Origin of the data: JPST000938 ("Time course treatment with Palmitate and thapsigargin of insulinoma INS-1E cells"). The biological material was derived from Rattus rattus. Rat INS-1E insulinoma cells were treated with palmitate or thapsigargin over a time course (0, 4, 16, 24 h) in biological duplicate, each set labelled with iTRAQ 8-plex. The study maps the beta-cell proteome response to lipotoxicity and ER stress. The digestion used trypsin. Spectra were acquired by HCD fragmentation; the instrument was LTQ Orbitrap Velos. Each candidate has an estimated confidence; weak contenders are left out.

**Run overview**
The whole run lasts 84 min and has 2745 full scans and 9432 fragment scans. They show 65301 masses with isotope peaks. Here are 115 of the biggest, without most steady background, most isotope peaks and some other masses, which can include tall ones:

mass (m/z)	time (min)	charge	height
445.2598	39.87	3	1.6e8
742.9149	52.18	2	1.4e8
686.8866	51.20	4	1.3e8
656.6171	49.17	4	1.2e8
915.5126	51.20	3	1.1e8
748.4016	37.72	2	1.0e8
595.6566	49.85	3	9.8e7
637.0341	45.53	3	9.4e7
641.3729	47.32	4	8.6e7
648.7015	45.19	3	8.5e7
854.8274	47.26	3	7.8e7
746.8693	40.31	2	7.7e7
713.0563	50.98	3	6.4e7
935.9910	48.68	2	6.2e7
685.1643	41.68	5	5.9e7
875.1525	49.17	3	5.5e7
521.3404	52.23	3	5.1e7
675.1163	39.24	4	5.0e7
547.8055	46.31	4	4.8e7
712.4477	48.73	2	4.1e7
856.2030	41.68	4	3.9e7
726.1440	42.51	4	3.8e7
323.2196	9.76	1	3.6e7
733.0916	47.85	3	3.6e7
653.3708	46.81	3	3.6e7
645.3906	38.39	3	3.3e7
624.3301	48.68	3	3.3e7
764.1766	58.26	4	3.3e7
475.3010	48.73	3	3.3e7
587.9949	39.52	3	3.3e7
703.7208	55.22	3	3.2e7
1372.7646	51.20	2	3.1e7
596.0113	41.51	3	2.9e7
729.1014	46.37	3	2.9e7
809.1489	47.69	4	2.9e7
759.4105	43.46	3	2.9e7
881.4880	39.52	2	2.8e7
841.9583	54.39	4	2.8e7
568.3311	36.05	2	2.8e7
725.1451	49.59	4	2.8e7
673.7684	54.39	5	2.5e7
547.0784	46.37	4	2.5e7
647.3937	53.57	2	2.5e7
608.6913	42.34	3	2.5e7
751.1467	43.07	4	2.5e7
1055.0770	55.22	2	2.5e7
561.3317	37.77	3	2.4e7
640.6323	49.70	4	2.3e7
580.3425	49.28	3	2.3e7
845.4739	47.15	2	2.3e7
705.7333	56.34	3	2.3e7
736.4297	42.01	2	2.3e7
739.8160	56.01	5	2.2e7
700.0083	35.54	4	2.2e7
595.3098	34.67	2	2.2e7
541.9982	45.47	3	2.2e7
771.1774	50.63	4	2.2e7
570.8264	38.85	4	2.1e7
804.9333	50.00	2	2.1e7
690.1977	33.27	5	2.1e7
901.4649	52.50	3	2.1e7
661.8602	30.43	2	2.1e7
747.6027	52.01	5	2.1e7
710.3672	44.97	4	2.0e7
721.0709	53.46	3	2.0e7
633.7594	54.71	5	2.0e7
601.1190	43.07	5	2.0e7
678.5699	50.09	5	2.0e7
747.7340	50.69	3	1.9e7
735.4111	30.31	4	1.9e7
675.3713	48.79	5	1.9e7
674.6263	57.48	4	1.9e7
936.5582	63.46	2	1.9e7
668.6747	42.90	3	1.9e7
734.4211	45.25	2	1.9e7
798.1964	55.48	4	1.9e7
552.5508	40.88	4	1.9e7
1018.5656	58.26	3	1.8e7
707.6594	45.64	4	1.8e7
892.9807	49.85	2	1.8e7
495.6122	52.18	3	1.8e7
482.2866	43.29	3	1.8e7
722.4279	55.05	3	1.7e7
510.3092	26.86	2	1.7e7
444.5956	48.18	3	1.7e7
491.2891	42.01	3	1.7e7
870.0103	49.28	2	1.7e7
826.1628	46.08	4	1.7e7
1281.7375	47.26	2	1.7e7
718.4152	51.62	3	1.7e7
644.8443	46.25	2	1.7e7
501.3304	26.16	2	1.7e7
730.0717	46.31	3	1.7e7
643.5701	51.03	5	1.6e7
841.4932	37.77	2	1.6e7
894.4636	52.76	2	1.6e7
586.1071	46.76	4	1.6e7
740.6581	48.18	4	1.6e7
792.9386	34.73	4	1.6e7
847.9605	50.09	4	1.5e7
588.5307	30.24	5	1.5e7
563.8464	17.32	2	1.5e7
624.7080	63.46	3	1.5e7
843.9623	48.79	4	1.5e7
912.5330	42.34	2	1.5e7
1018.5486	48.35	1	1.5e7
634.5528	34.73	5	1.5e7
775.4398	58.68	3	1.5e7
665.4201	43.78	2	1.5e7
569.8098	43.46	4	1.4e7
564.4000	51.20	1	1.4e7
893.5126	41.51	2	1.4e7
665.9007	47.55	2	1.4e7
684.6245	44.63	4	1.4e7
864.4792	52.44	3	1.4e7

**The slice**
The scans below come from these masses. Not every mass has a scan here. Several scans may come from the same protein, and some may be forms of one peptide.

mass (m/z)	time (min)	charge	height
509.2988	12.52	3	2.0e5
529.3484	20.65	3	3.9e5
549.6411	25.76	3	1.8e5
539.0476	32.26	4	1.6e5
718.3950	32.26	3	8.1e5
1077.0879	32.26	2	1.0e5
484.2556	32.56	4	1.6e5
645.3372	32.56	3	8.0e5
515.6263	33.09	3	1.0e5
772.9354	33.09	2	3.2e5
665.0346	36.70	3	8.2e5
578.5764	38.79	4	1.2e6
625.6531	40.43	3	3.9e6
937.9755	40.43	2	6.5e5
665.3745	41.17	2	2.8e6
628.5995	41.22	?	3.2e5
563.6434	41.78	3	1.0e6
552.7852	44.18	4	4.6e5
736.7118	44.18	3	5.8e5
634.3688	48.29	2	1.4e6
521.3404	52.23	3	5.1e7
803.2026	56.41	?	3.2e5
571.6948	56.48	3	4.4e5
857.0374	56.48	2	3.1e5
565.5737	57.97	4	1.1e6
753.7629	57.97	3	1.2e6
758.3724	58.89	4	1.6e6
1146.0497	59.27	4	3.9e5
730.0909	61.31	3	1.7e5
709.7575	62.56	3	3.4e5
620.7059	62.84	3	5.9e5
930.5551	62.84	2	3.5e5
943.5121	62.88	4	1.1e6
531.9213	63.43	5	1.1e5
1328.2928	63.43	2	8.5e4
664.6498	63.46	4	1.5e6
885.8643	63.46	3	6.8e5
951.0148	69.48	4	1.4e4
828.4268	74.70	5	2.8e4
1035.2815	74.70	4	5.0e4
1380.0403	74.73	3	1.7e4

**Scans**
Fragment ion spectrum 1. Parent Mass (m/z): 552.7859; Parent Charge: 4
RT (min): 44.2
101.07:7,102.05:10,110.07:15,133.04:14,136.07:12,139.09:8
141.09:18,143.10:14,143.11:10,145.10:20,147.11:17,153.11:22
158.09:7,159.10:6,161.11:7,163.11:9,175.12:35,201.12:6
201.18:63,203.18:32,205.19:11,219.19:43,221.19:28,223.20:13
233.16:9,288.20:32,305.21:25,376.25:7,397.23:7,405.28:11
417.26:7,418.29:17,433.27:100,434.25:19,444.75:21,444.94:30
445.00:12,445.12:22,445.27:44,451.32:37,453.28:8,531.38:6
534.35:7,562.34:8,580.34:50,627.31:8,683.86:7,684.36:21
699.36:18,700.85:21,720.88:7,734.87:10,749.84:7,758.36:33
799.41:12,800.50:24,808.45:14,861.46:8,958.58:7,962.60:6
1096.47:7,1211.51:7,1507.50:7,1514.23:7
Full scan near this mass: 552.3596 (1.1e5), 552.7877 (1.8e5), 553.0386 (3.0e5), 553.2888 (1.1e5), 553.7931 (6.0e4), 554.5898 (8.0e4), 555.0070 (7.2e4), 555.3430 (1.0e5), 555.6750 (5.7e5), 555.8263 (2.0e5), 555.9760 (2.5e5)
Assignment: [iTRAQ8plex]-QFLDFGRDNAC[Carbamidomethyl]EK[iTRAQ8plex], 0.99
Source protein: Protein-serine/threonine kinase (Pdk3, A6IPZ9, Rattus norvegicus)
Assigned peaks: 433.27: b1, 580.34: b2, 451.32: y1, 758.36: y10++, 305.21: whole tag, 700.85: y9++, 699.36: b9++, 133.04: Imm-C(cam), 808.45: b4, 405.28: a1, 102.05: Imm-E, 734.87: b10++, 562.34: y2-H2O, 627.31: y8++, 101.07: Imm-Q, 749.84: y10-NH3++

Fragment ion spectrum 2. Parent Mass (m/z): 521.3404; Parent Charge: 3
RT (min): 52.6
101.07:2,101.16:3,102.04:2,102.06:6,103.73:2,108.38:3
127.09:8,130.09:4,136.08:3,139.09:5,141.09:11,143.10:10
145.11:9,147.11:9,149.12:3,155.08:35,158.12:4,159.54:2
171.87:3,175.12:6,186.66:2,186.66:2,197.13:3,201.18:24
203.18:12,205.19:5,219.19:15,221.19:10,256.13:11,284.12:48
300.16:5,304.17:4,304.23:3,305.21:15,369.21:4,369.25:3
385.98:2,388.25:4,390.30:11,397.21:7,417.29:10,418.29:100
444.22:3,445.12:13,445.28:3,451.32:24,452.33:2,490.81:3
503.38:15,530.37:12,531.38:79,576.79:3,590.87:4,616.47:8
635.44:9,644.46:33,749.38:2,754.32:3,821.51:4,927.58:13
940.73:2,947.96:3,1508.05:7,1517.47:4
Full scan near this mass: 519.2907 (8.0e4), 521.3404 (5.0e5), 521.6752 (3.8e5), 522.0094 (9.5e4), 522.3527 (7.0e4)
Assignment: no reliable match

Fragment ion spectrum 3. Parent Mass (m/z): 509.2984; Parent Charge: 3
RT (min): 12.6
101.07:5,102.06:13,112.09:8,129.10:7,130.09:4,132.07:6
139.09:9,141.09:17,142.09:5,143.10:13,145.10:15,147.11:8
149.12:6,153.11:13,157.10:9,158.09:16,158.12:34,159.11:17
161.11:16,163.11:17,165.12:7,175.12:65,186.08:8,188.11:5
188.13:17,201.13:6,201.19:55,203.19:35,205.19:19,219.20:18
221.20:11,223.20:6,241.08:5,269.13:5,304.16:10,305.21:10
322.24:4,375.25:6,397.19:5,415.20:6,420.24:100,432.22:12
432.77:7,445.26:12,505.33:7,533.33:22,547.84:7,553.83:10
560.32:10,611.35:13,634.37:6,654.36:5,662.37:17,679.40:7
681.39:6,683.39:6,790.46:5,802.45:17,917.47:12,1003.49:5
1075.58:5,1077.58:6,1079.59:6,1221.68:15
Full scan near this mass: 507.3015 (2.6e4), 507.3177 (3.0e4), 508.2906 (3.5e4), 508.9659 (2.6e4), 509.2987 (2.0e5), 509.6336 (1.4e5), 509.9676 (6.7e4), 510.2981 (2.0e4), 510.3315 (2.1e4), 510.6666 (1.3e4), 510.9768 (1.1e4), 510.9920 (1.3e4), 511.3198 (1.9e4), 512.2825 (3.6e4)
Assignment: [iTRAQ8plex]-DLEK[iTRAQ8plex]QER, 0.98
Source protein: Hypoxia up-regulated protein 1 (Hyou1, Q63617, Rattus norvegicus)
Assigned peaks: 420.24: b1, 175.12: y1, 533.33: b2, 662.37: b3, 158.09: y1-NH3, 102.06: Imm-E, 432.22: y3, 304.16: y2, 553.83: y6++, 305.21: whole tag, 112.09: Imm-R-NH3, 432.77: y4++, 505.33: a2, 547.84: b4++, 634.37: a3, 415.20: y3-NH3, 101.07: Imm-Q

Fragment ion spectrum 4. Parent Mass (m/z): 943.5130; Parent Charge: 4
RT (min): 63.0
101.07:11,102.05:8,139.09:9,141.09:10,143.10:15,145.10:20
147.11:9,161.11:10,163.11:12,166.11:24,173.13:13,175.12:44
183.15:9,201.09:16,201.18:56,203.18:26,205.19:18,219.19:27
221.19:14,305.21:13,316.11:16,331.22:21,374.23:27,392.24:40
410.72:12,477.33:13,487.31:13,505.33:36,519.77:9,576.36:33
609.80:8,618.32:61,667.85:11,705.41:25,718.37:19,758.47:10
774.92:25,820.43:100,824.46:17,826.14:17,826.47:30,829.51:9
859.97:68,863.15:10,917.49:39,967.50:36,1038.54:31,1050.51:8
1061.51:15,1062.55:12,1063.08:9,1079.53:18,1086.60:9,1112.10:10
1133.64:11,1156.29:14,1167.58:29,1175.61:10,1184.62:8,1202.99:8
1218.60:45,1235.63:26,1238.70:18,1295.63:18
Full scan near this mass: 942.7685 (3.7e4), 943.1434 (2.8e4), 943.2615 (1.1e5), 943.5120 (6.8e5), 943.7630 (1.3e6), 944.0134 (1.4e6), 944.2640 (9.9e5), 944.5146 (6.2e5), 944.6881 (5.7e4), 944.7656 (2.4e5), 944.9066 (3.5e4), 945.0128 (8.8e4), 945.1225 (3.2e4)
Assignment: [iTRAQ8plex]-SLAEDFAEQPIK[iTRAQ8plex]DAVITVPAFFNQAERR, 0.99
Source protein: Hypoxia up-regulated protein 1 (Hyou1, Q63617, Rattus norvegicus)
Assigned peaks: 820.43: b5, 859.97: y15++, 618.32: y10++, 1218.60: y10-NH3, 175.12: y1, 392.24: b1, 917.49: y16++, 967.50: b6, 505.33: b2, 576.36: b3, 1038.54: b7, 826.47: y19+++ isotope, 1167.58: b8, 1235.63: y10, 774.92: y13++, 705.41: b4, 166.11: y2++, 331.22: y2, 718.37: y12++, 1238.70: y19++, 1295.63: b9, 826.14: y19+++, 824.46: y14++, 316.11: internal AED, 201.09: internal AE, 305.21: whole tag, 477.33: a2, 487.31: b2-H2O, 1133.64: y17++, 101.07: Imm-Q, 667.85: y11++, 758.47: internal PIK[iTRAQ8plex]D, 1112.10: b15++, 829.51: internal PIK[iTRAQ8plex]DA, 102.05: Imm-E, 609.80: y10-NH3++, 1050.51: y8-NH3

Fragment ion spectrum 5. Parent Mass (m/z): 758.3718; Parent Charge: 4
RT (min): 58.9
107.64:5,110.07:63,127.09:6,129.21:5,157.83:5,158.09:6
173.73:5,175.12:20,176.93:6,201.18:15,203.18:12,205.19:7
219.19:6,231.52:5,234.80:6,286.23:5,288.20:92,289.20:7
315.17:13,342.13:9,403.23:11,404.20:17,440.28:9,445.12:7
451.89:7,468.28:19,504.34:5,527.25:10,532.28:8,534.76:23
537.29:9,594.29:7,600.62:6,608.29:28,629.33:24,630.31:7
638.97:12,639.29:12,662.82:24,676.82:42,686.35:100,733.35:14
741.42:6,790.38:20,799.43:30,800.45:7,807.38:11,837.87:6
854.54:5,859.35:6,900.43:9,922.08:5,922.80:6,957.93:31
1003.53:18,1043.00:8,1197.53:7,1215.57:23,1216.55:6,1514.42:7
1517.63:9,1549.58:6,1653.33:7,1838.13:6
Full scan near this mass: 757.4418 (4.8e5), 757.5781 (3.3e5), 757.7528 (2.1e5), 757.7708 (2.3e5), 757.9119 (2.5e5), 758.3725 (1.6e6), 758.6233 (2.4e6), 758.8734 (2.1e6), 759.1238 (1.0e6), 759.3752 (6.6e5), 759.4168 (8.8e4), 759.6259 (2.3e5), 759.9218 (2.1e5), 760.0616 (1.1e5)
Assignment: [iTRAQ8plex]-YSHDFNFHINYGDLGFLGPEDLR, 0.99
Source protein: Hypoxia up-regulated protein 1 (Hyou1, Q63617, Rattus norvegicus)
Assigned peaks: 686.35: y6, 288.20: y2, 110.07: Imm-H, 676.82: b8++, 957.93: b13++, 799.43: y7, 608.29: b7++, 629.33: y5, 534.76: b6++, 1215.57: b7, 175.12: y1, 790.38: b10++, 468.28: b1, 1003.53: y9, 404.20: b4++, 733.35: b9++, 315.17: y5++, 638.97: b13+++, 403.23: y3, 527.25: b10+++, 342.13: internal PED, 900.43: b12++, 440.28: a1, 537.29: b2-H2O, 1043.00: b15++, 289.20: y2 isotope, 158.09: y1-NH3, 600.62: b12+++

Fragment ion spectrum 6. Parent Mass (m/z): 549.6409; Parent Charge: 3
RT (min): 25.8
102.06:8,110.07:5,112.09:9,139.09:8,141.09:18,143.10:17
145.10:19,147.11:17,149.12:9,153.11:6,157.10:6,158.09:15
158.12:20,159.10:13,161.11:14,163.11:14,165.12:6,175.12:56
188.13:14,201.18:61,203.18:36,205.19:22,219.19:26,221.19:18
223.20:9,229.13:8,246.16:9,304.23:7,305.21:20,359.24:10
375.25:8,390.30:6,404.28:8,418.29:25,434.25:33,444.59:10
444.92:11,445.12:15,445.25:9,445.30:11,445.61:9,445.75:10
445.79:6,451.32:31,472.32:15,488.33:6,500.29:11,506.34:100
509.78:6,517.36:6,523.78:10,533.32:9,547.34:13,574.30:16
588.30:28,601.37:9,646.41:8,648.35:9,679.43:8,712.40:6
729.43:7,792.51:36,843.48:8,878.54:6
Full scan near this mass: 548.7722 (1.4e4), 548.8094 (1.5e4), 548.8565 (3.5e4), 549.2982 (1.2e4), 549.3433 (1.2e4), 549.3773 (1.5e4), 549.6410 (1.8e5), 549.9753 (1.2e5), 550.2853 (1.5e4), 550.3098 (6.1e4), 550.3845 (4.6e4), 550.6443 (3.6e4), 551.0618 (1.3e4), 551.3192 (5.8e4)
Assignment: [iTRAQ8plex]-EVDRNQELLAR, 0.99
Source protein: Mitotic arrest deficient 1 like 1 (Mad1l1, A0A8I6A596, Rattus norvegicus)
Assigned peaks: 175.12: y1, 434.25: b1, 588.30: b7++, 305.21: whole tag, 158.09: y1-NH3, 472.32: y4, 500.29: y8++, 523.78: b6++, 359.24: y3, 648.35: b3, 533.32: b2, 601.37: y5, 112.09: Imm-R-NH3, 246.16: y2, 102.06: Imm-E, 229.13: y2-NH3, 729.43: y6, 712.40: y6-NH3

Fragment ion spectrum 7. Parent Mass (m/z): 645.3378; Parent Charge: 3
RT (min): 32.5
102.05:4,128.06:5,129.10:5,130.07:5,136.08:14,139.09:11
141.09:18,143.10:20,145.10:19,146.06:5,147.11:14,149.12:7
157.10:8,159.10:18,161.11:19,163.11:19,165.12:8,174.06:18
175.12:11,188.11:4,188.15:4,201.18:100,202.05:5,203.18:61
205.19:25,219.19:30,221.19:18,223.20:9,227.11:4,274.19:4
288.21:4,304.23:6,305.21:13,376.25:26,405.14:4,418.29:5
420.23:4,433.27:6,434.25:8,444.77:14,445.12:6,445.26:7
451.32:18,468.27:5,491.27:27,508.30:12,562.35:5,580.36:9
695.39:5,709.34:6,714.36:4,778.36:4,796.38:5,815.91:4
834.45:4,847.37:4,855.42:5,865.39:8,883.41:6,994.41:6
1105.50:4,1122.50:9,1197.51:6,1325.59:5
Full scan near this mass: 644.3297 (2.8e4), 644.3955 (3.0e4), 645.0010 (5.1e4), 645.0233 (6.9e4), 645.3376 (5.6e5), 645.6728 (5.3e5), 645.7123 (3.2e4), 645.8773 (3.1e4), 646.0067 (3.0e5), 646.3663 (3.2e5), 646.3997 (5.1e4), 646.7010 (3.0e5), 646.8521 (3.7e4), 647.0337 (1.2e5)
Assignment: [iTRAQ8plex]-ADW[Dioxidation]SSLSRDEK[iTRAQ8plex], 0.90
Source protein: Cytochrome c oxidase subunit 4 isoform 1, mitochondrial (Cox4i1, P10888, Rattus norvegicus)
Assigned peaks: 491.27: b2, 376.25: b1, 451.32: y1, 305.21: whole tag, 580.36: y2, 865.39: b5-H2O, 883.41: b5, 709.34: b3, 562.35: y2-H2O, 695.39: y3, 796.38: b4, 778.36: b4-H2O, 102.05: Imm-E

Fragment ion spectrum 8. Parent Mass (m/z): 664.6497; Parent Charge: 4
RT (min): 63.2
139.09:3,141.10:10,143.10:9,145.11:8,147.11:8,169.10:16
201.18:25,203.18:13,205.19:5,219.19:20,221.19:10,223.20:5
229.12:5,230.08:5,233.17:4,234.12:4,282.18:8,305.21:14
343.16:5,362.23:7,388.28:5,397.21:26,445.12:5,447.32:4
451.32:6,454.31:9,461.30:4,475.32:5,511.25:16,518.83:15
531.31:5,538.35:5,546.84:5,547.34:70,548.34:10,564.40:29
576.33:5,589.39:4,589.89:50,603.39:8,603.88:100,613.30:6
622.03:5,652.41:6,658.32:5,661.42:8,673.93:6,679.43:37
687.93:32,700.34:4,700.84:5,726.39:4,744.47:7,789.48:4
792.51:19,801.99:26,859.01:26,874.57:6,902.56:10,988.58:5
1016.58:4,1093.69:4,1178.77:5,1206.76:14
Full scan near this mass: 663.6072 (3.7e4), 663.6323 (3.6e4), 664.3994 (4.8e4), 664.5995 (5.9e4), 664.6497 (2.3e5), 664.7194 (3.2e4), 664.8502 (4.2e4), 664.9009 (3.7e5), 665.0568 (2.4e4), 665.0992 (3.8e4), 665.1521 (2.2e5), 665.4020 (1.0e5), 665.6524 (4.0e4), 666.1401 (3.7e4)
Assignment: [iTRAQ8plex]-GLK[iTRAQ8plex]EGIPALDNFLDK[iTRAQ8plex]L, 0.99
Source protein: Elongation factor 2 (Eef2, P05197, Rattus norvegicus)
Assigned peaks: 603.88: b6++, 547.34: b5++, 679.43: y3, 687.93: b8++, 564.40: y2, 801.99: b10++, 859.01: b11++, 397.21: internal EGIP, 792.51: y4, 169.10: internal PA, 511.25: internal PALDN, 518.83: b4++, 305.21: whole tag, 1206.76: b6, 548.34: internal DK[iTRAQ8plex], 141.10: internal PA-CO, 454.31: b3++, 661.42: y3-H2O, 282.18: internal IPA, 744.47: b9++, 362.23: b1, 652.41: b7++, 658.32: internal PALDNF, 229.12: internal LD, 475.32: b2, 1178.77: a6, 230.08: internal DN, 343.16: internal LDN, 1093.69: b5, 447.32: a2

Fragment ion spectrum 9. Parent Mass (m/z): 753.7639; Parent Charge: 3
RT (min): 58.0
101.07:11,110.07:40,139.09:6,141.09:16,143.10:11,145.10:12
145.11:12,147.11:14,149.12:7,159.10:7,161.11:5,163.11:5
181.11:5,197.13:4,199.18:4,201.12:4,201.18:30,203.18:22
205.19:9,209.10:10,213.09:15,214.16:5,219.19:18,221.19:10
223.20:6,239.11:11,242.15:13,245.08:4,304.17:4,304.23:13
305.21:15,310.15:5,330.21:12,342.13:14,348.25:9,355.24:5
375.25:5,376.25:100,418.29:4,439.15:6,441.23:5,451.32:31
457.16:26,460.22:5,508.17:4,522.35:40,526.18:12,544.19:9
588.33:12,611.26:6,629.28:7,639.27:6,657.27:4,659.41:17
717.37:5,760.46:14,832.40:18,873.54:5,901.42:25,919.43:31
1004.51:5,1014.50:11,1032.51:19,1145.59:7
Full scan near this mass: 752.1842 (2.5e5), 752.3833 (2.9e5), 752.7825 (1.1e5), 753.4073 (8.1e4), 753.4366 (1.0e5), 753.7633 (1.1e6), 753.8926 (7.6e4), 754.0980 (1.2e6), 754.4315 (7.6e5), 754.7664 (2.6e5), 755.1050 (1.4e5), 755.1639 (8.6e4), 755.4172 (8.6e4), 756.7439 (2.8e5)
Assignment: [iTRAQ8plex]-APDEDSLIQLLTHAK[iTRAQ8plex], 0.99
Source protein: Peptidyl-tRNA hydrolase 2, mitochondrial (Ptrh2, F6S1A7, Rattus norvegicus)
Assigned peaks: 376.25: b1, 522.35: y2, 110.07: Imm-H, 451.32: y1, 919.43: b6, 457.16: internal PDED, 901.42: b6-H2O, 1032.51: b7, 832.40: b5, 659.41: y3, 213.09: internal PD, 305.21: whole tag, 342.13: internal PDE, 760.46: y4, 242.15: internal IQ, 588.33: b3, 330.21: y3++, 101.07: Imm-Q, 239.11: internal TH, 1014.50: b7-H2O, 209.10: internal HA, 348.25: a1, 544.19: internal PDEDS, 1145.59: b8, 214.16: internal IQ-CO, 873.54: y5, 355.24: internal LIQ, 1004.51: a7, 310.15: internal THA, 181.11: internal HA-CO, 717.37: b4, 657.27: internal PDEDSL, 245.08: internal DE, 201.12: internal SL

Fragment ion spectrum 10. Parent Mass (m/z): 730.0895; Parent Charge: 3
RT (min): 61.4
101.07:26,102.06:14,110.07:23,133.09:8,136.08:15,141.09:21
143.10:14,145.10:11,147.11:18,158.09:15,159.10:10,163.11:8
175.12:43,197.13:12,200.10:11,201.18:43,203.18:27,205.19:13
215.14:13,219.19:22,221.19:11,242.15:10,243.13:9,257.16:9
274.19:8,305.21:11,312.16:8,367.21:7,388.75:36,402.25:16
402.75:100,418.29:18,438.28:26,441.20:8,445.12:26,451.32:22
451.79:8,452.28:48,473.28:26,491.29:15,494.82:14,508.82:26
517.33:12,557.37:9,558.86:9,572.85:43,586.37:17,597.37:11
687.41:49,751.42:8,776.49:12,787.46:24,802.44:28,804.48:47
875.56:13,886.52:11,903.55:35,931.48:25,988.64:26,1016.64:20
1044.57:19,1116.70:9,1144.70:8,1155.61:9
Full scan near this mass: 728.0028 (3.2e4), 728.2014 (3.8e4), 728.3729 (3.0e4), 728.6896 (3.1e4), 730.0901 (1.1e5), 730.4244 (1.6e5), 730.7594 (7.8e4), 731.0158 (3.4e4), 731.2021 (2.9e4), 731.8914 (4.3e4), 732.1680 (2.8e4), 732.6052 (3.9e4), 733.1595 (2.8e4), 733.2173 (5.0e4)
Assignment: [iTRAQ8plex]-LRTEVIQLEDTLAQVR, 0.99
Source protein: E3 ubiquitin-protein ligase BRE1B (Rnf40, Q8CJB9, Rattus norvegicus)
Assigned peaks: 402.75: b4++, 687.41: y6, 452.28: b5++, 804.48: b4, 175.12: y1, 572.85: b7++, 903.55: b5, 802.44: y7, 101.07: Imm-Q, 988.64: a6, 508.82: b6++, 473.28: y4, 931.48: y8, 787.46: b4-NH3, 1016.64: b6, 1044.57: y9, 418.29: b1, 586.37: y5, 402.25: y3, 158.09: y1-NH3, 102.06: Imm-E, 875.56: a5, 215.14: internal TL, 197.13: internal TL-H2O, 776.49: a4, 200.10: internal AQ, 305.21: whole tag, 886.52: b5-NH3, 242.15: internal IQ, 257.16: y2-NH3, 1155.61: y10-NH3, 1116.70: a7, 557.37: b2-NH3, 243.13: internal LE, 1144.70: b7, 274.19: y2, 751.42: b10++

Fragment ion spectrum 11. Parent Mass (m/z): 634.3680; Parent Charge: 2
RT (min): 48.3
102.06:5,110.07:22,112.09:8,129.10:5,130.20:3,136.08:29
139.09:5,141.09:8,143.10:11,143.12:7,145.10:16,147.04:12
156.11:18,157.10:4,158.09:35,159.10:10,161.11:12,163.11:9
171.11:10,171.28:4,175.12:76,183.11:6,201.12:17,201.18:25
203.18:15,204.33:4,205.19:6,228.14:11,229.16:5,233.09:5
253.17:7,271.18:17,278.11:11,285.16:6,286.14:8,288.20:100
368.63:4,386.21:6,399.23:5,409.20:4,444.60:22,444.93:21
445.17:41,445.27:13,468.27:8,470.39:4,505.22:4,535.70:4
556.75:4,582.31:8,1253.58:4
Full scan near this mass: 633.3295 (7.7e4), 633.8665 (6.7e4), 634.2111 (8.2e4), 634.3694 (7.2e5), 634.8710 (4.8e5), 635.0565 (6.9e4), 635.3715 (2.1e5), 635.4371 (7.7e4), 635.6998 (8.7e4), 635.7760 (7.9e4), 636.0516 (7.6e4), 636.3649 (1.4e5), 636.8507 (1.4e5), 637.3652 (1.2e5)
Assignment: unassigned

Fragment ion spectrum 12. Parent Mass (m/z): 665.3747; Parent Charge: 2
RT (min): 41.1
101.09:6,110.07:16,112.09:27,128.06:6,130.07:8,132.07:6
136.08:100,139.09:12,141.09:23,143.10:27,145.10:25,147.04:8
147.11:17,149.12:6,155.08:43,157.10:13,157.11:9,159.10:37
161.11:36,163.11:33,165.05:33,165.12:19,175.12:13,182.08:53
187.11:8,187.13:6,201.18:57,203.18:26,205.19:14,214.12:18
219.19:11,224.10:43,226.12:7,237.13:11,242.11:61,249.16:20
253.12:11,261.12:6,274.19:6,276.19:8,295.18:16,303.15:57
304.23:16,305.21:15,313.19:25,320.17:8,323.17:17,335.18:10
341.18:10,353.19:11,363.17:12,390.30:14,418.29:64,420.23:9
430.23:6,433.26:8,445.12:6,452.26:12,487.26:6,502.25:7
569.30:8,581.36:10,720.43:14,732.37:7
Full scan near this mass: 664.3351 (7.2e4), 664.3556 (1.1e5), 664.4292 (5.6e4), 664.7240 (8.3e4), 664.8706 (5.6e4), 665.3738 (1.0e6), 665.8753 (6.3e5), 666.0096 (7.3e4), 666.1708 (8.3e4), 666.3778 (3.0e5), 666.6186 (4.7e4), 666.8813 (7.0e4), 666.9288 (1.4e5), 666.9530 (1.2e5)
Assignment: not identified

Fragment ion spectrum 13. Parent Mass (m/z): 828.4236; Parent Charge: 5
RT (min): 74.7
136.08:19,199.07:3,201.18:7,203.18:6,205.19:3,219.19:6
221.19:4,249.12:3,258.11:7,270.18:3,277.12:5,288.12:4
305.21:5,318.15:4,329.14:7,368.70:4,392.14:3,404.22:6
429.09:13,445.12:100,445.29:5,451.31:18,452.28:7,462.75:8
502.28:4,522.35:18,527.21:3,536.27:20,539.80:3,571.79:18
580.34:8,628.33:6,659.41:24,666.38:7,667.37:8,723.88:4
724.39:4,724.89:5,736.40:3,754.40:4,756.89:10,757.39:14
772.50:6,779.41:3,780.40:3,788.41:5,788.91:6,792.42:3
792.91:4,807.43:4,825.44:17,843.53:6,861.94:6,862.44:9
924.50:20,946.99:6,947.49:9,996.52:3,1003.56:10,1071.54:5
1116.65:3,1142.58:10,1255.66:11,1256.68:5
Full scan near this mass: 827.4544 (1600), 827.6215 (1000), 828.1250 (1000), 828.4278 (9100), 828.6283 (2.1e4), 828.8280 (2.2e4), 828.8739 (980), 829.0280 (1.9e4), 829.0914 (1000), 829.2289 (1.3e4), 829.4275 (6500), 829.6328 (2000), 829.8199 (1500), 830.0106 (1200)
Assignment: [iTRAQ8plex]-FQSSAVM[Oxidation]ALQEASEAYLVGLFEDTNLC[Carbamidomethyl]AIHAK[iTRAQ8plex], 0.99
Source protein: a variant or close relative of Histone H3.1 (Q6LED0, Rattus norvegicus)
Assigned peaks: 659.41: y3, 924.50: b6, 136.08: Imm-Y, 522.35: y2, 451.31: y1, 825.44: b5, 1255.66: b9, 1003.56: y6, 1142.58: b8, 947.49: y14++ isotope, 862.44: y12++ isotope, 580.34: b2, 667.37: b3, 452.28: b1, 329.14: internal QEA, 258.11: internal QE, 666.38: y9++, 772.50: y4, 861.94: y12++, 788.91: y11++ isotope, 843.53: y5, 946.99: y14++, 277.12: internal FE, 788.41: y11++, 1071.54: b7, 1256.68: b9 isotope, 724.89: y10++ 2nd isotope, 305.21: whole tag, 807.43: b5-H2O, 723.88: y10++, 724.39: y10++ isotope, 318.15: internal AVM[Oxidation], 754.40: b4, 288.12: internal EAS, 502.28: y6++, 736.40: b4-H2O, 392.14: internal FED, 270.18: internal LVG, 996.52: y15++, 249.12: internal FE-CO, 1116.65: y7

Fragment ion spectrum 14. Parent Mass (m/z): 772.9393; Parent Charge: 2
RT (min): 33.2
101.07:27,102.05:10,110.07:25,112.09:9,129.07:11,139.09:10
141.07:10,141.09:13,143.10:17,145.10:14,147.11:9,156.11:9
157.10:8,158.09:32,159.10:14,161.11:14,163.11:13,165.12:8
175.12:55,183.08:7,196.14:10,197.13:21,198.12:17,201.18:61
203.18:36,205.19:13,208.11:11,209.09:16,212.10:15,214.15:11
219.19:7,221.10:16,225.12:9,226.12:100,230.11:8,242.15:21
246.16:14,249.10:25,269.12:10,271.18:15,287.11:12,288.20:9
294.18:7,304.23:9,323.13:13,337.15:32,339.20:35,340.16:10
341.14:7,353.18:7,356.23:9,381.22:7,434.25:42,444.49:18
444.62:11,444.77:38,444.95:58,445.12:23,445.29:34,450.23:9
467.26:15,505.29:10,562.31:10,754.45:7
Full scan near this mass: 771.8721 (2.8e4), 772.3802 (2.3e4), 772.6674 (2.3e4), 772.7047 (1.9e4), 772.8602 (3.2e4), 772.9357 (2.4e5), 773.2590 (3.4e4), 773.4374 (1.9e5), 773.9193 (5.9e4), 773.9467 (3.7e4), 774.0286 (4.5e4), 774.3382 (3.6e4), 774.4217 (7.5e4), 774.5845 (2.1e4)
Assignment: [iTRAQ8plex]-EAGTQPQLQIR, 0.99
Source protein: Hypoxia up-regulated protein 1 (Hyou1, Q63617, Rattus norvegicus)
Assigned peaks: 175.12: y1, 434.25: b1, 158.09: y1-NH3, 101.07: Imm-Q, 271.18: y2-NH3, 102.05: Imm-E, 562.31: b3, 505.29: b2, 112.09: Imm-R-NH3, 288.20: y2, 754.45: y6

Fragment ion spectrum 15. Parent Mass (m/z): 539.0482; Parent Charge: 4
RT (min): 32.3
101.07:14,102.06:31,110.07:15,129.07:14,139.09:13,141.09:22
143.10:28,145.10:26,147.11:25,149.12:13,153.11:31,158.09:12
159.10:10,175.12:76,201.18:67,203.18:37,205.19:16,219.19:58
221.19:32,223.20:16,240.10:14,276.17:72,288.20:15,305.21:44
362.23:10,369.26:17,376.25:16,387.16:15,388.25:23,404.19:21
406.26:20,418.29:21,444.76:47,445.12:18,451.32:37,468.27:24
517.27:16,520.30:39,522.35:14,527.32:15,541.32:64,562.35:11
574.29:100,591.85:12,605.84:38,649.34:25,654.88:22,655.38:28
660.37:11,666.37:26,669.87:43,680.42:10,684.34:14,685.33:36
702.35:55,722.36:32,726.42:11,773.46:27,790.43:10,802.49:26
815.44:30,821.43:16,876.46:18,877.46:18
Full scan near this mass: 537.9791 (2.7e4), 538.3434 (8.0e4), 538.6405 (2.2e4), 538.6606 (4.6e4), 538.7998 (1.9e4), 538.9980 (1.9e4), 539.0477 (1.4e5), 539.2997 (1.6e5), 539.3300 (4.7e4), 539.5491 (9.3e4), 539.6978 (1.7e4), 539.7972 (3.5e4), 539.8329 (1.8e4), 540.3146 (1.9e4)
Assignment: [iTRAQ8plex]-TNEK[iTRAQ8plex]EQLQGLNDR, 0.99
Source protein: Alpha-internexin (Ina, P23565, Rattus norvegicus)
Assigned peaks: 574.29: y5, 175.12: y1, 541.32: b4++, 702.35: y6, 305.21: whole tag, 669.87: b6++, 520.30: b2, 605.84: b5++, 685.33: y6-NH3, 102.06: Imm-E, 815.44: y7, 649.34: b3, 404.19: y3, 406.26: b1, 517.27: y4, 387.16: y3-NH3, 684.34: y6-H2O, 101.07: Imm-Q, 158.09: y1-NH3, 726.42: b7++, 790.43: b8++

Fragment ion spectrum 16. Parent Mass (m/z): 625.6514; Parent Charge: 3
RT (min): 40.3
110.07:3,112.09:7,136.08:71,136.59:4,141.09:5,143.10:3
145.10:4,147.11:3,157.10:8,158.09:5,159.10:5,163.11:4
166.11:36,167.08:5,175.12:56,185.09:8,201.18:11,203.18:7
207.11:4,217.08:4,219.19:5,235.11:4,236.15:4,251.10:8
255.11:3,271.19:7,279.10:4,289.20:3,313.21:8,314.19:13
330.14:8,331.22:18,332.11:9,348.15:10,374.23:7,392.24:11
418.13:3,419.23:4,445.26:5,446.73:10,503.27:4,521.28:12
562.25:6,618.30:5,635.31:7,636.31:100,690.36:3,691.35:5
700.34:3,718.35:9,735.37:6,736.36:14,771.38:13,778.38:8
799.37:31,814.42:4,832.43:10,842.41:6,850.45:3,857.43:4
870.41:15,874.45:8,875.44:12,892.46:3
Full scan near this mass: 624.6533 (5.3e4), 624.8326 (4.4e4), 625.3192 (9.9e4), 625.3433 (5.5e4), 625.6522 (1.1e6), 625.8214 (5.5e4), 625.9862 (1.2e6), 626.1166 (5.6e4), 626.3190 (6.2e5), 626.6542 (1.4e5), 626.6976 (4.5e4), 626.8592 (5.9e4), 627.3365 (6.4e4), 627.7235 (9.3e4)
Assignment: [iTRAQ8plex]-SEDYALPSYVDRR, 0.99
Source protein: Cytochrome c oxidase subunit 4 isoform 1, mitochondrial (Cox4i1, P10888, Rattus norvegicus)
Assigned peaks: 636.31: b3, 136.08: Imm-Y, 175.12: y1, 166.11: y2++, 799.37: b4, 331.22: y2, 870.41: b5, 771.38: a4, 314.19: y2-NH3, 875.44: y7-NH3, 521.28: b2, 392.24: b1, 446.73: y7++, 348.15: internal PSY, 718.35: internal PSYVDR, 185.09: internal PS, 778.38: y6-NH3, 157.10: internal PS-CO, 313.21: y2-H2O, 874.45: y7-H2O, 251.10: internal SY, 330.14: internal PSY-H2O, 112.09: Imm-R-NH3, 562.25: internal PSYVD, 842.41: b12-NH3++, 158.09: y1-NH3, 618.30: b3-H2O, 691.35: y5-NH3, 167.08: internal PS-H2O, 235.11: internal YA, 279.10: internal DY, 207.11: internal YA-CO, 503.27: y8++, 690.36: y5-H2O, 892.46: y7

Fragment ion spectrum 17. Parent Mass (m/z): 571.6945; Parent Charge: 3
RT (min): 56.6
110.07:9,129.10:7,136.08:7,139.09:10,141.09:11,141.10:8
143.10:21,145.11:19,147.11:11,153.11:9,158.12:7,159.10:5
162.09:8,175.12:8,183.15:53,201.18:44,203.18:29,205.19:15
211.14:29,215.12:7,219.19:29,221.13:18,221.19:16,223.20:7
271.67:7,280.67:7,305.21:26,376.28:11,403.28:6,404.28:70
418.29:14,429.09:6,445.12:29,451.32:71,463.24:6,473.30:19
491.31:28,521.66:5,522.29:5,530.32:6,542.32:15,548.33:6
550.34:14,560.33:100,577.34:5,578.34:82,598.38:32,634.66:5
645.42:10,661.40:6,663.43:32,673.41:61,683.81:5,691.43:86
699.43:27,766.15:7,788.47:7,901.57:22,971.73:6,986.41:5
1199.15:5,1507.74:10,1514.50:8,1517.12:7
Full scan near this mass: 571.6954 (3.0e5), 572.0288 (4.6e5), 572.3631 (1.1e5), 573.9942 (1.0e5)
Assignment: [iTRAQ8plex]-VSSLPIITFK[iTRAQ8plex], 0.99
Source protein: Cathepsin D (Ctsd, P24268, Rattus norvegicus)
Assigned peaks: 560.33: b3-H2O, 691.43: b4, 578.34: b3, 451.32: y1, 404.28: b1, 673.41: b4-H2O, 183.15: internal LP-CO, 598.38: y2, 663.43: a4, 211.14: internal LP, 491.31: b2, 699.43: y3, 305.21: whole tag, 901.57: b6, 473.30: b2-H2O, 550.34: a3, 376.28: a1, 788.47: b5

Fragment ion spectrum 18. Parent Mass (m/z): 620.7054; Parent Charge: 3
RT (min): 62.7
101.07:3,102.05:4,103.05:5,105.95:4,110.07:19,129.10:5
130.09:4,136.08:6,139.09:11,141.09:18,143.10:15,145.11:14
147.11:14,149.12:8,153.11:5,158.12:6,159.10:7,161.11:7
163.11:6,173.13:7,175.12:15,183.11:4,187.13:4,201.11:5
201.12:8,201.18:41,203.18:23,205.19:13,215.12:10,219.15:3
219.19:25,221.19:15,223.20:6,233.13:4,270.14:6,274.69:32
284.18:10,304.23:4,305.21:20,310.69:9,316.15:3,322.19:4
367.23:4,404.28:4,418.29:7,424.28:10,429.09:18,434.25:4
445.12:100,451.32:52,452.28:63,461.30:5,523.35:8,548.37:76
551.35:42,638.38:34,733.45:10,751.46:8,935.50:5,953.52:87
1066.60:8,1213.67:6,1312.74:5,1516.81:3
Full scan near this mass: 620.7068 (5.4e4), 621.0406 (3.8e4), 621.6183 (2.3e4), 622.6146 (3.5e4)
Assignment: [iTRAQ8plex]-FVSISDLFVPK[iTRAQ8plex], 0.99
Source protein: Rab GDP dissociation inhibitor beta (Gdi2, P50399, Rattus norvegicus)
Assigned peaks: 953.52: b6, 548.37: y2, 452.28: b1, 451.32: y1, 551.35: b2, 638.38: b3, 274.69: y2++, 305.21: whole tag, 424.28: a1, 733.45: b4-H2O, 523.35: a2, 1066.60: b7, 201.12: internal SI, 751.46: b4, 173.13: internal SI-CO, 1213.67: b8, 1312.74: b9, 183.11: internal SI-H2O, 316.15: internal ISD

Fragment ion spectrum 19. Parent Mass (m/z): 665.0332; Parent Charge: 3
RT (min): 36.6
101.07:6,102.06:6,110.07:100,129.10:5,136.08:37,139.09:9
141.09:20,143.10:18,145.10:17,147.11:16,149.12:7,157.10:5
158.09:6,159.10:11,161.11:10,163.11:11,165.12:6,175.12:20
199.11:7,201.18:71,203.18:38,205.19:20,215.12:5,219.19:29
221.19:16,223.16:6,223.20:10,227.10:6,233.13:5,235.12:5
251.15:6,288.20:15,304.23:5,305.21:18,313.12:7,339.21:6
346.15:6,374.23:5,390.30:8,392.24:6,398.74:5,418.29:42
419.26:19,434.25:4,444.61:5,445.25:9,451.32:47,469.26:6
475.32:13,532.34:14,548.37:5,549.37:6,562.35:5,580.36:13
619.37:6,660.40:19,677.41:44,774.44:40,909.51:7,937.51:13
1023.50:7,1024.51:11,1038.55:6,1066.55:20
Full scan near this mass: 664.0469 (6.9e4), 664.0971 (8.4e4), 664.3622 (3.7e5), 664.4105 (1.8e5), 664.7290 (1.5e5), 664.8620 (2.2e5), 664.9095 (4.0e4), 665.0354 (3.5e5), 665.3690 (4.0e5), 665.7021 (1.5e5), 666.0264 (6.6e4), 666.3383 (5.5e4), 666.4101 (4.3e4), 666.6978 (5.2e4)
Assignment: [iTRAQ8plex]-LGGQNYELHPEK[iTRAQ8plex], 0.99
Source protein: Cathepsin D (Ctsd, P24268, Rattus norvegicus)
Assigned peaks: 110.07: Imm-H, 451.32: y1, 677.41: y3, 418.29: b1, 774.44: b5, 136.08: Imm-Y, 1066.55: b7, 660.40: b4, 305.21: whole tag, 532.34: b3, 475.32: b2, 937.51: b6, 580.36: y2, 390.30: a1, 909.51: a6, 199.11: internal PE-CO, 102.06: Imm-E, 227.10: internal PE, 1038.55: a7, 251.15: internal LH, 223.16: internal LH-CO, 339.21: y3++, 101.07: Imm-Q, 562.35: y2-H2O, 398.74: y4-H2O++, 235.12: internal HP

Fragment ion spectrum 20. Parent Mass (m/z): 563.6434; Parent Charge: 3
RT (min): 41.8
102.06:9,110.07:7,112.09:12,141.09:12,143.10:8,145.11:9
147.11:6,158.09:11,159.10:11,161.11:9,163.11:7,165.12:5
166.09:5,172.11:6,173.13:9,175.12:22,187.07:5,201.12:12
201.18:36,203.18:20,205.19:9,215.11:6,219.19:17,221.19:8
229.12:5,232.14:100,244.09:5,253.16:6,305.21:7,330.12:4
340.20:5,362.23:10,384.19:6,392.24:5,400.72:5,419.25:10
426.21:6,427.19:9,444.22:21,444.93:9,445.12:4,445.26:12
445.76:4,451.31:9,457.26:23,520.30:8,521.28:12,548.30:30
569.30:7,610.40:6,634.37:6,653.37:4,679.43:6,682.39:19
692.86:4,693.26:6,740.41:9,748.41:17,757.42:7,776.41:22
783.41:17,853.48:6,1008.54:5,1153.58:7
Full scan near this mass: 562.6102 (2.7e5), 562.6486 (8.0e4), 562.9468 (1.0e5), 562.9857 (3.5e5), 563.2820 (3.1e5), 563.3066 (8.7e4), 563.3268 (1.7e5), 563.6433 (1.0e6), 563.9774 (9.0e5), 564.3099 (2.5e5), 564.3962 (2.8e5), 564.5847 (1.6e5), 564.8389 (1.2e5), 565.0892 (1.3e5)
Assignment: [iTRAQ8plex]-GGELDISLRPDGR, 0.99
Source protein: Phenazine biosynthesis-like domain-containing protein (Pbld, Q68G31, Rattus norvegicus)
Assigned peaks: 232.14: y2, 548.30: b3, 457.26: y8++, 776.41: b5, 175.12: y1, 444.22: y4, 783.41: y7-NH3, 748.41: a5, 201.12: internal IS, 112.09: Imm-R-NH3, 158.09: y1-NH3, 419.25: b2, 362.23: b1, 427.19: y4-NH3, 173.13: internal IS-CO, 102.06: Imm-E, 520.30: a3, 305.21: whole tag, 215.11: y2-NH3, 426.21: y4-H2O, 400.72: y7++, 229.12: internal LD, 187.07: internal GE

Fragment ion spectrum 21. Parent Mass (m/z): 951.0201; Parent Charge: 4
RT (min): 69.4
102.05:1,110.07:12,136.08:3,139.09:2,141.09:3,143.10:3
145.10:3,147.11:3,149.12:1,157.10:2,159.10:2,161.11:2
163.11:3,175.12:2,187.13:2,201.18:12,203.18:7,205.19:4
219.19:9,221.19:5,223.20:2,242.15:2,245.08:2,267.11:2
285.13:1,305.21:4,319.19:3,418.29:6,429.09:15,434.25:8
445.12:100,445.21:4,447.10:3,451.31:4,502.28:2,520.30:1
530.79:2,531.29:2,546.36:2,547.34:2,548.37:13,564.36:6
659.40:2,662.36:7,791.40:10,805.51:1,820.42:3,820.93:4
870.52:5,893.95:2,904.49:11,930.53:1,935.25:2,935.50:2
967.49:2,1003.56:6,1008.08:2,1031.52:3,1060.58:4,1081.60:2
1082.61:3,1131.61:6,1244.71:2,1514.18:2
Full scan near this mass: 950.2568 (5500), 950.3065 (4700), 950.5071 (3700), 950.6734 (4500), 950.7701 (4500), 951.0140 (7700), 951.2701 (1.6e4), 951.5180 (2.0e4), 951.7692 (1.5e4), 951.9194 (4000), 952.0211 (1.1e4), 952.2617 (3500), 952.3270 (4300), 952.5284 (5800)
Assignment: unidentified

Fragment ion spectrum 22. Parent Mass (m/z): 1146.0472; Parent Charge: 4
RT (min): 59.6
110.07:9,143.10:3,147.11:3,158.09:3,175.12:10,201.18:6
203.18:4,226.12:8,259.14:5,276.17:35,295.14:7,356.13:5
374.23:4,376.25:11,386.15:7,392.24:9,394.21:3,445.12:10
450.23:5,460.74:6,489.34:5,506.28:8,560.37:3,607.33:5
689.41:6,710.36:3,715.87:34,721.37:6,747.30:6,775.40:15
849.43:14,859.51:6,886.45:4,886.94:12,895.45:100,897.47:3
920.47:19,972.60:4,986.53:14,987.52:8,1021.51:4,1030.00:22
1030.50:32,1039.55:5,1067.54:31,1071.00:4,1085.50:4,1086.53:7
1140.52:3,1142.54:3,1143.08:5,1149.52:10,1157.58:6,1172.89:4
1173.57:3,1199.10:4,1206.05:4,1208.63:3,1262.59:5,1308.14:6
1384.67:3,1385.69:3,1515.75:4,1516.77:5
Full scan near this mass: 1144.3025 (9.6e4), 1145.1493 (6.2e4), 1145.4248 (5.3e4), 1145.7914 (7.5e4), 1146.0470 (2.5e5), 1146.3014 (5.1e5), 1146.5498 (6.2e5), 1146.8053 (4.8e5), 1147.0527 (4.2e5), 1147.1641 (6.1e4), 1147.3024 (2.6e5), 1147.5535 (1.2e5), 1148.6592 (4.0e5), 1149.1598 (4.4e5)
Assignment: [iTRAQ8plex]-SNTGGQAFPQC[Carbamidomethyl]VFDHW[Dioxidation]QILPGDPFDNSSRPSQVVAETR, 0.35
Source protein: Elongation factor 2 (Eef2, P05197, Rattus norvegicus), if the peptide is right
Assigned peaks: 895.45: y16++, 276.17: y2, 715.87: y13++, 1030.50: y19++ isotope, 1067.54: b8, 1030.00: y19++, 920.47: b7, 986.53: y9, 849.43: b6, 886.94: y16-NH3++, 175.12: y1, 110.07: Imm-H, 392.24: b1, 506.28: b2, 226.12: internal PQ, 987.52: y9 isotope, 1086.53: y20++, 386.15: internal PQC[Carbamidomethyl], 721.37: b5, 747.30: internal PQC[Carbamidomethyl]VFD, 607.33: b3, 1039.55: a8, 356.13: internal HW[Dioxidation], 259.14: y2-NH3, 1143.08: y21++, 886.45: y16-H2O++, 1384.67: y24++, 158.09: y1-NH3, 1140.52: b17-NH3++

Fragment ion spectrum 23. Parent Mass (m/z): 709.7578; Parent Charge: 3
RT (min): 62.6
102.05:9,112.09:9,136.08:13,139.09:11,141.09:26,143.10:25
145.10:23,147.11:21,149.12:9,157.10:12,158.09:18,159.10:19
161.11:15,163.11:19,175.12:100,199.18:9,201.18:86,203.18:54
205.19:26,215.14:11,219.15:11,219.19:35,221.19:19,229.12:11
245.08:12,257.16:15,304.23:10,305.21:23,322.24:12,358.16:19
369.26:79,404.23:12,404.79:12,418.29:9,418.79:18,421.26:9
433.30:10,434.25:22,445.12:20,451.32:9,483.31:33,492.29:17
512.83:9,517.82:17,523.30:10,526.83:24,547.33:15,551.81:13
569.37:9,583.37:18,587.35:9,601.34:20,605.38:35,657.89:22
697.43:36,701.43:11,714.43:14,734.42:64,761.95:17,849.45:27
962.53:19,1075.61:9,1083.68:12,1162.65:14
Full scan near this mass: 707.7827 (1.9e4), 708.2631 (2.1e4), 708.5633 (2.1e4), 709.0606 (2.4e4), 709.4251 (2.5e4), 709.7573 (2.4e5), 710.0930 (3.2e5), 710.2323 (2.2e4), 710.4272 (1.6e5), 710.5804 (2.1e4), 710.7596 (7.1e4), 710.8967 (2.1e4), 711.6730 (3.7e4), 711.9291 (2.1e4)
Assignment: [iTRAQ8plex]-K[iTRAQ8plex]VESLLDELAFVR, 0.99
Source protein: Alpha-internexin (Ina, P23565, Rattus norvegicus)
Assigned peaks: 175.12: y1, 369.26: b1++, 734.42: y6, 697.43: b7++, 605.38: y5, 483.31: b3++, 849.45: y7, 526.83: b4++, 305.21: whole tag, 962.53: y8, 358.16: internal LDE, 583.37: b5++, 158.09: y1-NH3, 418.79: b2++, 492.29: y4, 761.95: b8++, 517.82: b4-H2O++, 257.16: y2-NH3, 1162.65: y10, 245.08: internal DE, 404.23: y3-NH3, 229.12: internal VE, 1075.61: y9, 102.05: Imm-E, 421.26: y3, 112.09: Imm-R-NH3

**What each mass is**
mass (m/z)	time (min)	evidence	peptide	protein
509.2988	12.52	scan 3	[iTRAQ8plex]-DLEK[iTRAQ8plex]QER	Hyou1
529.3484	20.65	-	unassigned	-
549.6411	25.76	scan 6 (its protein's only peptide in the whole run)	[iTRAQ8plex]-EVDRNQELLAR	Mad1l1 (rests on one peptide)
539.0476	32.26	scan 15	[iTRAQ8plex]-TNEK[iTRAQ8plex]EQLQGLNDR	Ina
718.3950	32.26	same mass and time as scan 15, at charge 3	[iTRAQ8plex]-TNEK[iTRAQ8plex]EQLQGLNDR	Ina
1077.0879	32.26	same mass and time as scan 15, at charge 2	[iTRAQ8plex]-TNEK[iTRAQ8plex]EQLQGLNDR	Ina
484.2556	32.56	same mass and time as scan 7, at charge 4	[iTRAQ8plex]-ADW[Dioxidation]SSLSRDEK[iTRAQ8plex]	Cox4i1
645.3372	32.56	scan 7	[iTRAQ8plex]-ADW[Dioxidation]SSLSRDEK[iTRAQ8plex]	Cox4i1
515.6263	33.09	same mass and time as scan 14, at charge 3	[iTRAQ8plex]-EAGTQPQLQIR	Hyou1
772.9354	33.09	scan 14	[iTRAQ8plex]-EAGTQPQLQIR	Hyou1
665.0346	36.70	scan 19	[iTRAQ8plex]-LGGQNYELHPEK[iTRAQ8plex]	Ctsd
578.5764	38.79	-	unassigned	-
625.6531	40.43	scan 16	[iTRAQ8plex]-SEDYALPSYVDRR	Cox4i1
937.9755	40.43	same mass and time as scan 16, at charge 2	[iTRAQ8plex]-SEDYALPSYVDRR	Cox4i1
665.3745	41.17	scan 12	unassigned	-
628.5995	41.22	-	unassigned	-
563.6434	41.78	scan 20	[iTRAQ8plex]-GGELDISLRPDGR	Pbld
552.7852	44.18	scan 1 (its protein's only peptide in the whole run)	[iTRAQ8plex]-QFLDFGRDNAC[Carbamidomethyl]EK[iTRAQ8plex]	Pdk3 (rests on one peptide)
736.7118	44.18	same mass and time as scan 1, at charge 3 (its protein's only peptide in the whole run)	[iTRAQ8plex]-QFLDFGRDNAC[Carbamidomethyl]EK[iTRAQ8plex]	Pdk3 (rests on one peptide)
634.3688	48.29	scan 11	unassigned	-
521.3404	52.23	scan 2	unassigned	-
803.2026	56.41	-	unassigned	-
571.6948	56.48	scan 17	[iTRAQ8plex]-VSSLPIITFK[iTRAQ8plex]	Ctsd
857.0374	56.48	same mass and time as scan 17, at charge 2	[iTRAQ8plex]-VSSLPIITFK[iTRAQ8plex]	Ctsd
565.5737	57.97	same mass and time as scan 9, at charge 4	[iTRAQ8plex]-APDEDSLIQLLTHAK[iTRAQ8plex]	Ptrh2
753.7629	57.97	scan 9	[iTRAQ8plex]-APDEDSLIQLLTHAK[iTRAQ8plex]	Ptrh2
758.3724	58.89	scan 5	[iTRAQ8plex]-YSHDFNFHINYGDLGFLGPEDLR	Hyou1
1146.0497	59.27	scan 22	[iTRAQ8plex]-SNTGGQAFPQC[Carbamidomethyl]VFDHW[Dioxidation]QILPGDPFDNSSRPSQVVAETR (only a guess)	Eef2, if the peptide is right
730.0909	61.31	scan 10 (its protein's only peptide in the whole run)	[iTRAQ8plex]-LRTEVIQLEDTLAQVR	Rnf40 (rests on one peptide)
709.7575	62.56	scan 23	[iTRAQ8plex]-K[iTRAQ8plex]VESLLDELAFVR	Ina
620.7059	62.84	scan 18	[iTRAQ8plex]-FVSISDLFVPK[iTRAQ8plex]	Gdi2
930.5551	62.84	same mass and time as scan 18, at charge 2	[iTRAQ8plex]-FVSISDLFVPK[iTRAQ8plex]	Gdi2
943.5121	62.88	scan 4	[iTRAQ8plex]-SLAEDFAEQPIK[iTRAQ8plex]DAVITVPAFFNQAERR	Hyou1
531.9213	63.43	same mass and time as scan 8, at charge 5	[iTRAQ8plex]-GLK[iTRAQ8plex]EGIPALDNFLDK[iTRAQ8plex]L	Eef2
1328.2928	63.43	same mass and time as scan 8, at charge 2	[iTRAQ8plex]-GLK[iTRAQ8plex]EGIPALDNFLDK[iTRAQ8plex]L	Eef2
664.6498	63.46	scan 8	[iTRAQ8plex]-GLK[iTRAQ8plex]EGIPALDNFLDK[iTRAQ8plex]L	Eef2
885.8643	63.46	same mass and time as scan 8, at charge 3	[iTRAQ8plex]-GLK[iTRAQ8plex]EGIPALDNFLDK[iTRAQ8plex]L	Eef2
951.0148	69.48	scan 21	unassigned	-
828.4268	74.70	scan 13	[iTRAQ8plex]-FQSSAVM[Oxidation]ALQEASEAYLVGLFEDTNLC[Carbamidomethyl]AIHAK[iTRAQ8plex]	a variant or close relative of Histone H3.1 (Q6LED0)
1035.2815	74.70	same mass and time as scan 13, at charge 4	[iTRAQ8plex]-FQSSAVM[Oxidation]ALQEASEAYLVGLFEDTNLC[Carbamidomethyl]AIHAK[iTRAQ8plex]	a variant or close relative of Histone H3.1 (Q6LED0)
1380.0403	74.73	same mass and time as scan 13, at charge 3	[iTRAQ8plex]-FQSSAVM[Oxidation]ALQEASEAYLVGLFEDTNLC[Carbamidomethyl]AIHAK[iTRAQ8plex]	a variant or close relative of Histone H3.1 (Q6LED0)

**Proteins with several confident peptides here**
- Scans 3, 4, 5 and 14: 4 peptides of Hypoxia up-regulated protein 1 (Hyou1, Q63617, Rattus norvegicus). These scans cover residues 159-186, 252-262, 487-509 and 730-736 of its 999 residues.
- Scans 7 and 16: 2 peptides of Cytochrome c oxidase subunit 4 isoform 1, mitochondrial (Cox4i1, P10888, Rattus norvegicus). These scans cover residues 30-42 and 68-78 of its 169 residues.
- Scans 15 and 23: 2 peptides of Alpha-internexin (Ina, P23565, Rattus norvegicus). These scans cover residues 92-104 and 216-228 of its 505 residues.
- Scans 17 and 19: 2 peptides of Cathepsin D (Ctsd, P24268, Rattus norvegicus). These scans cover residues 327-348 of its 407 residues.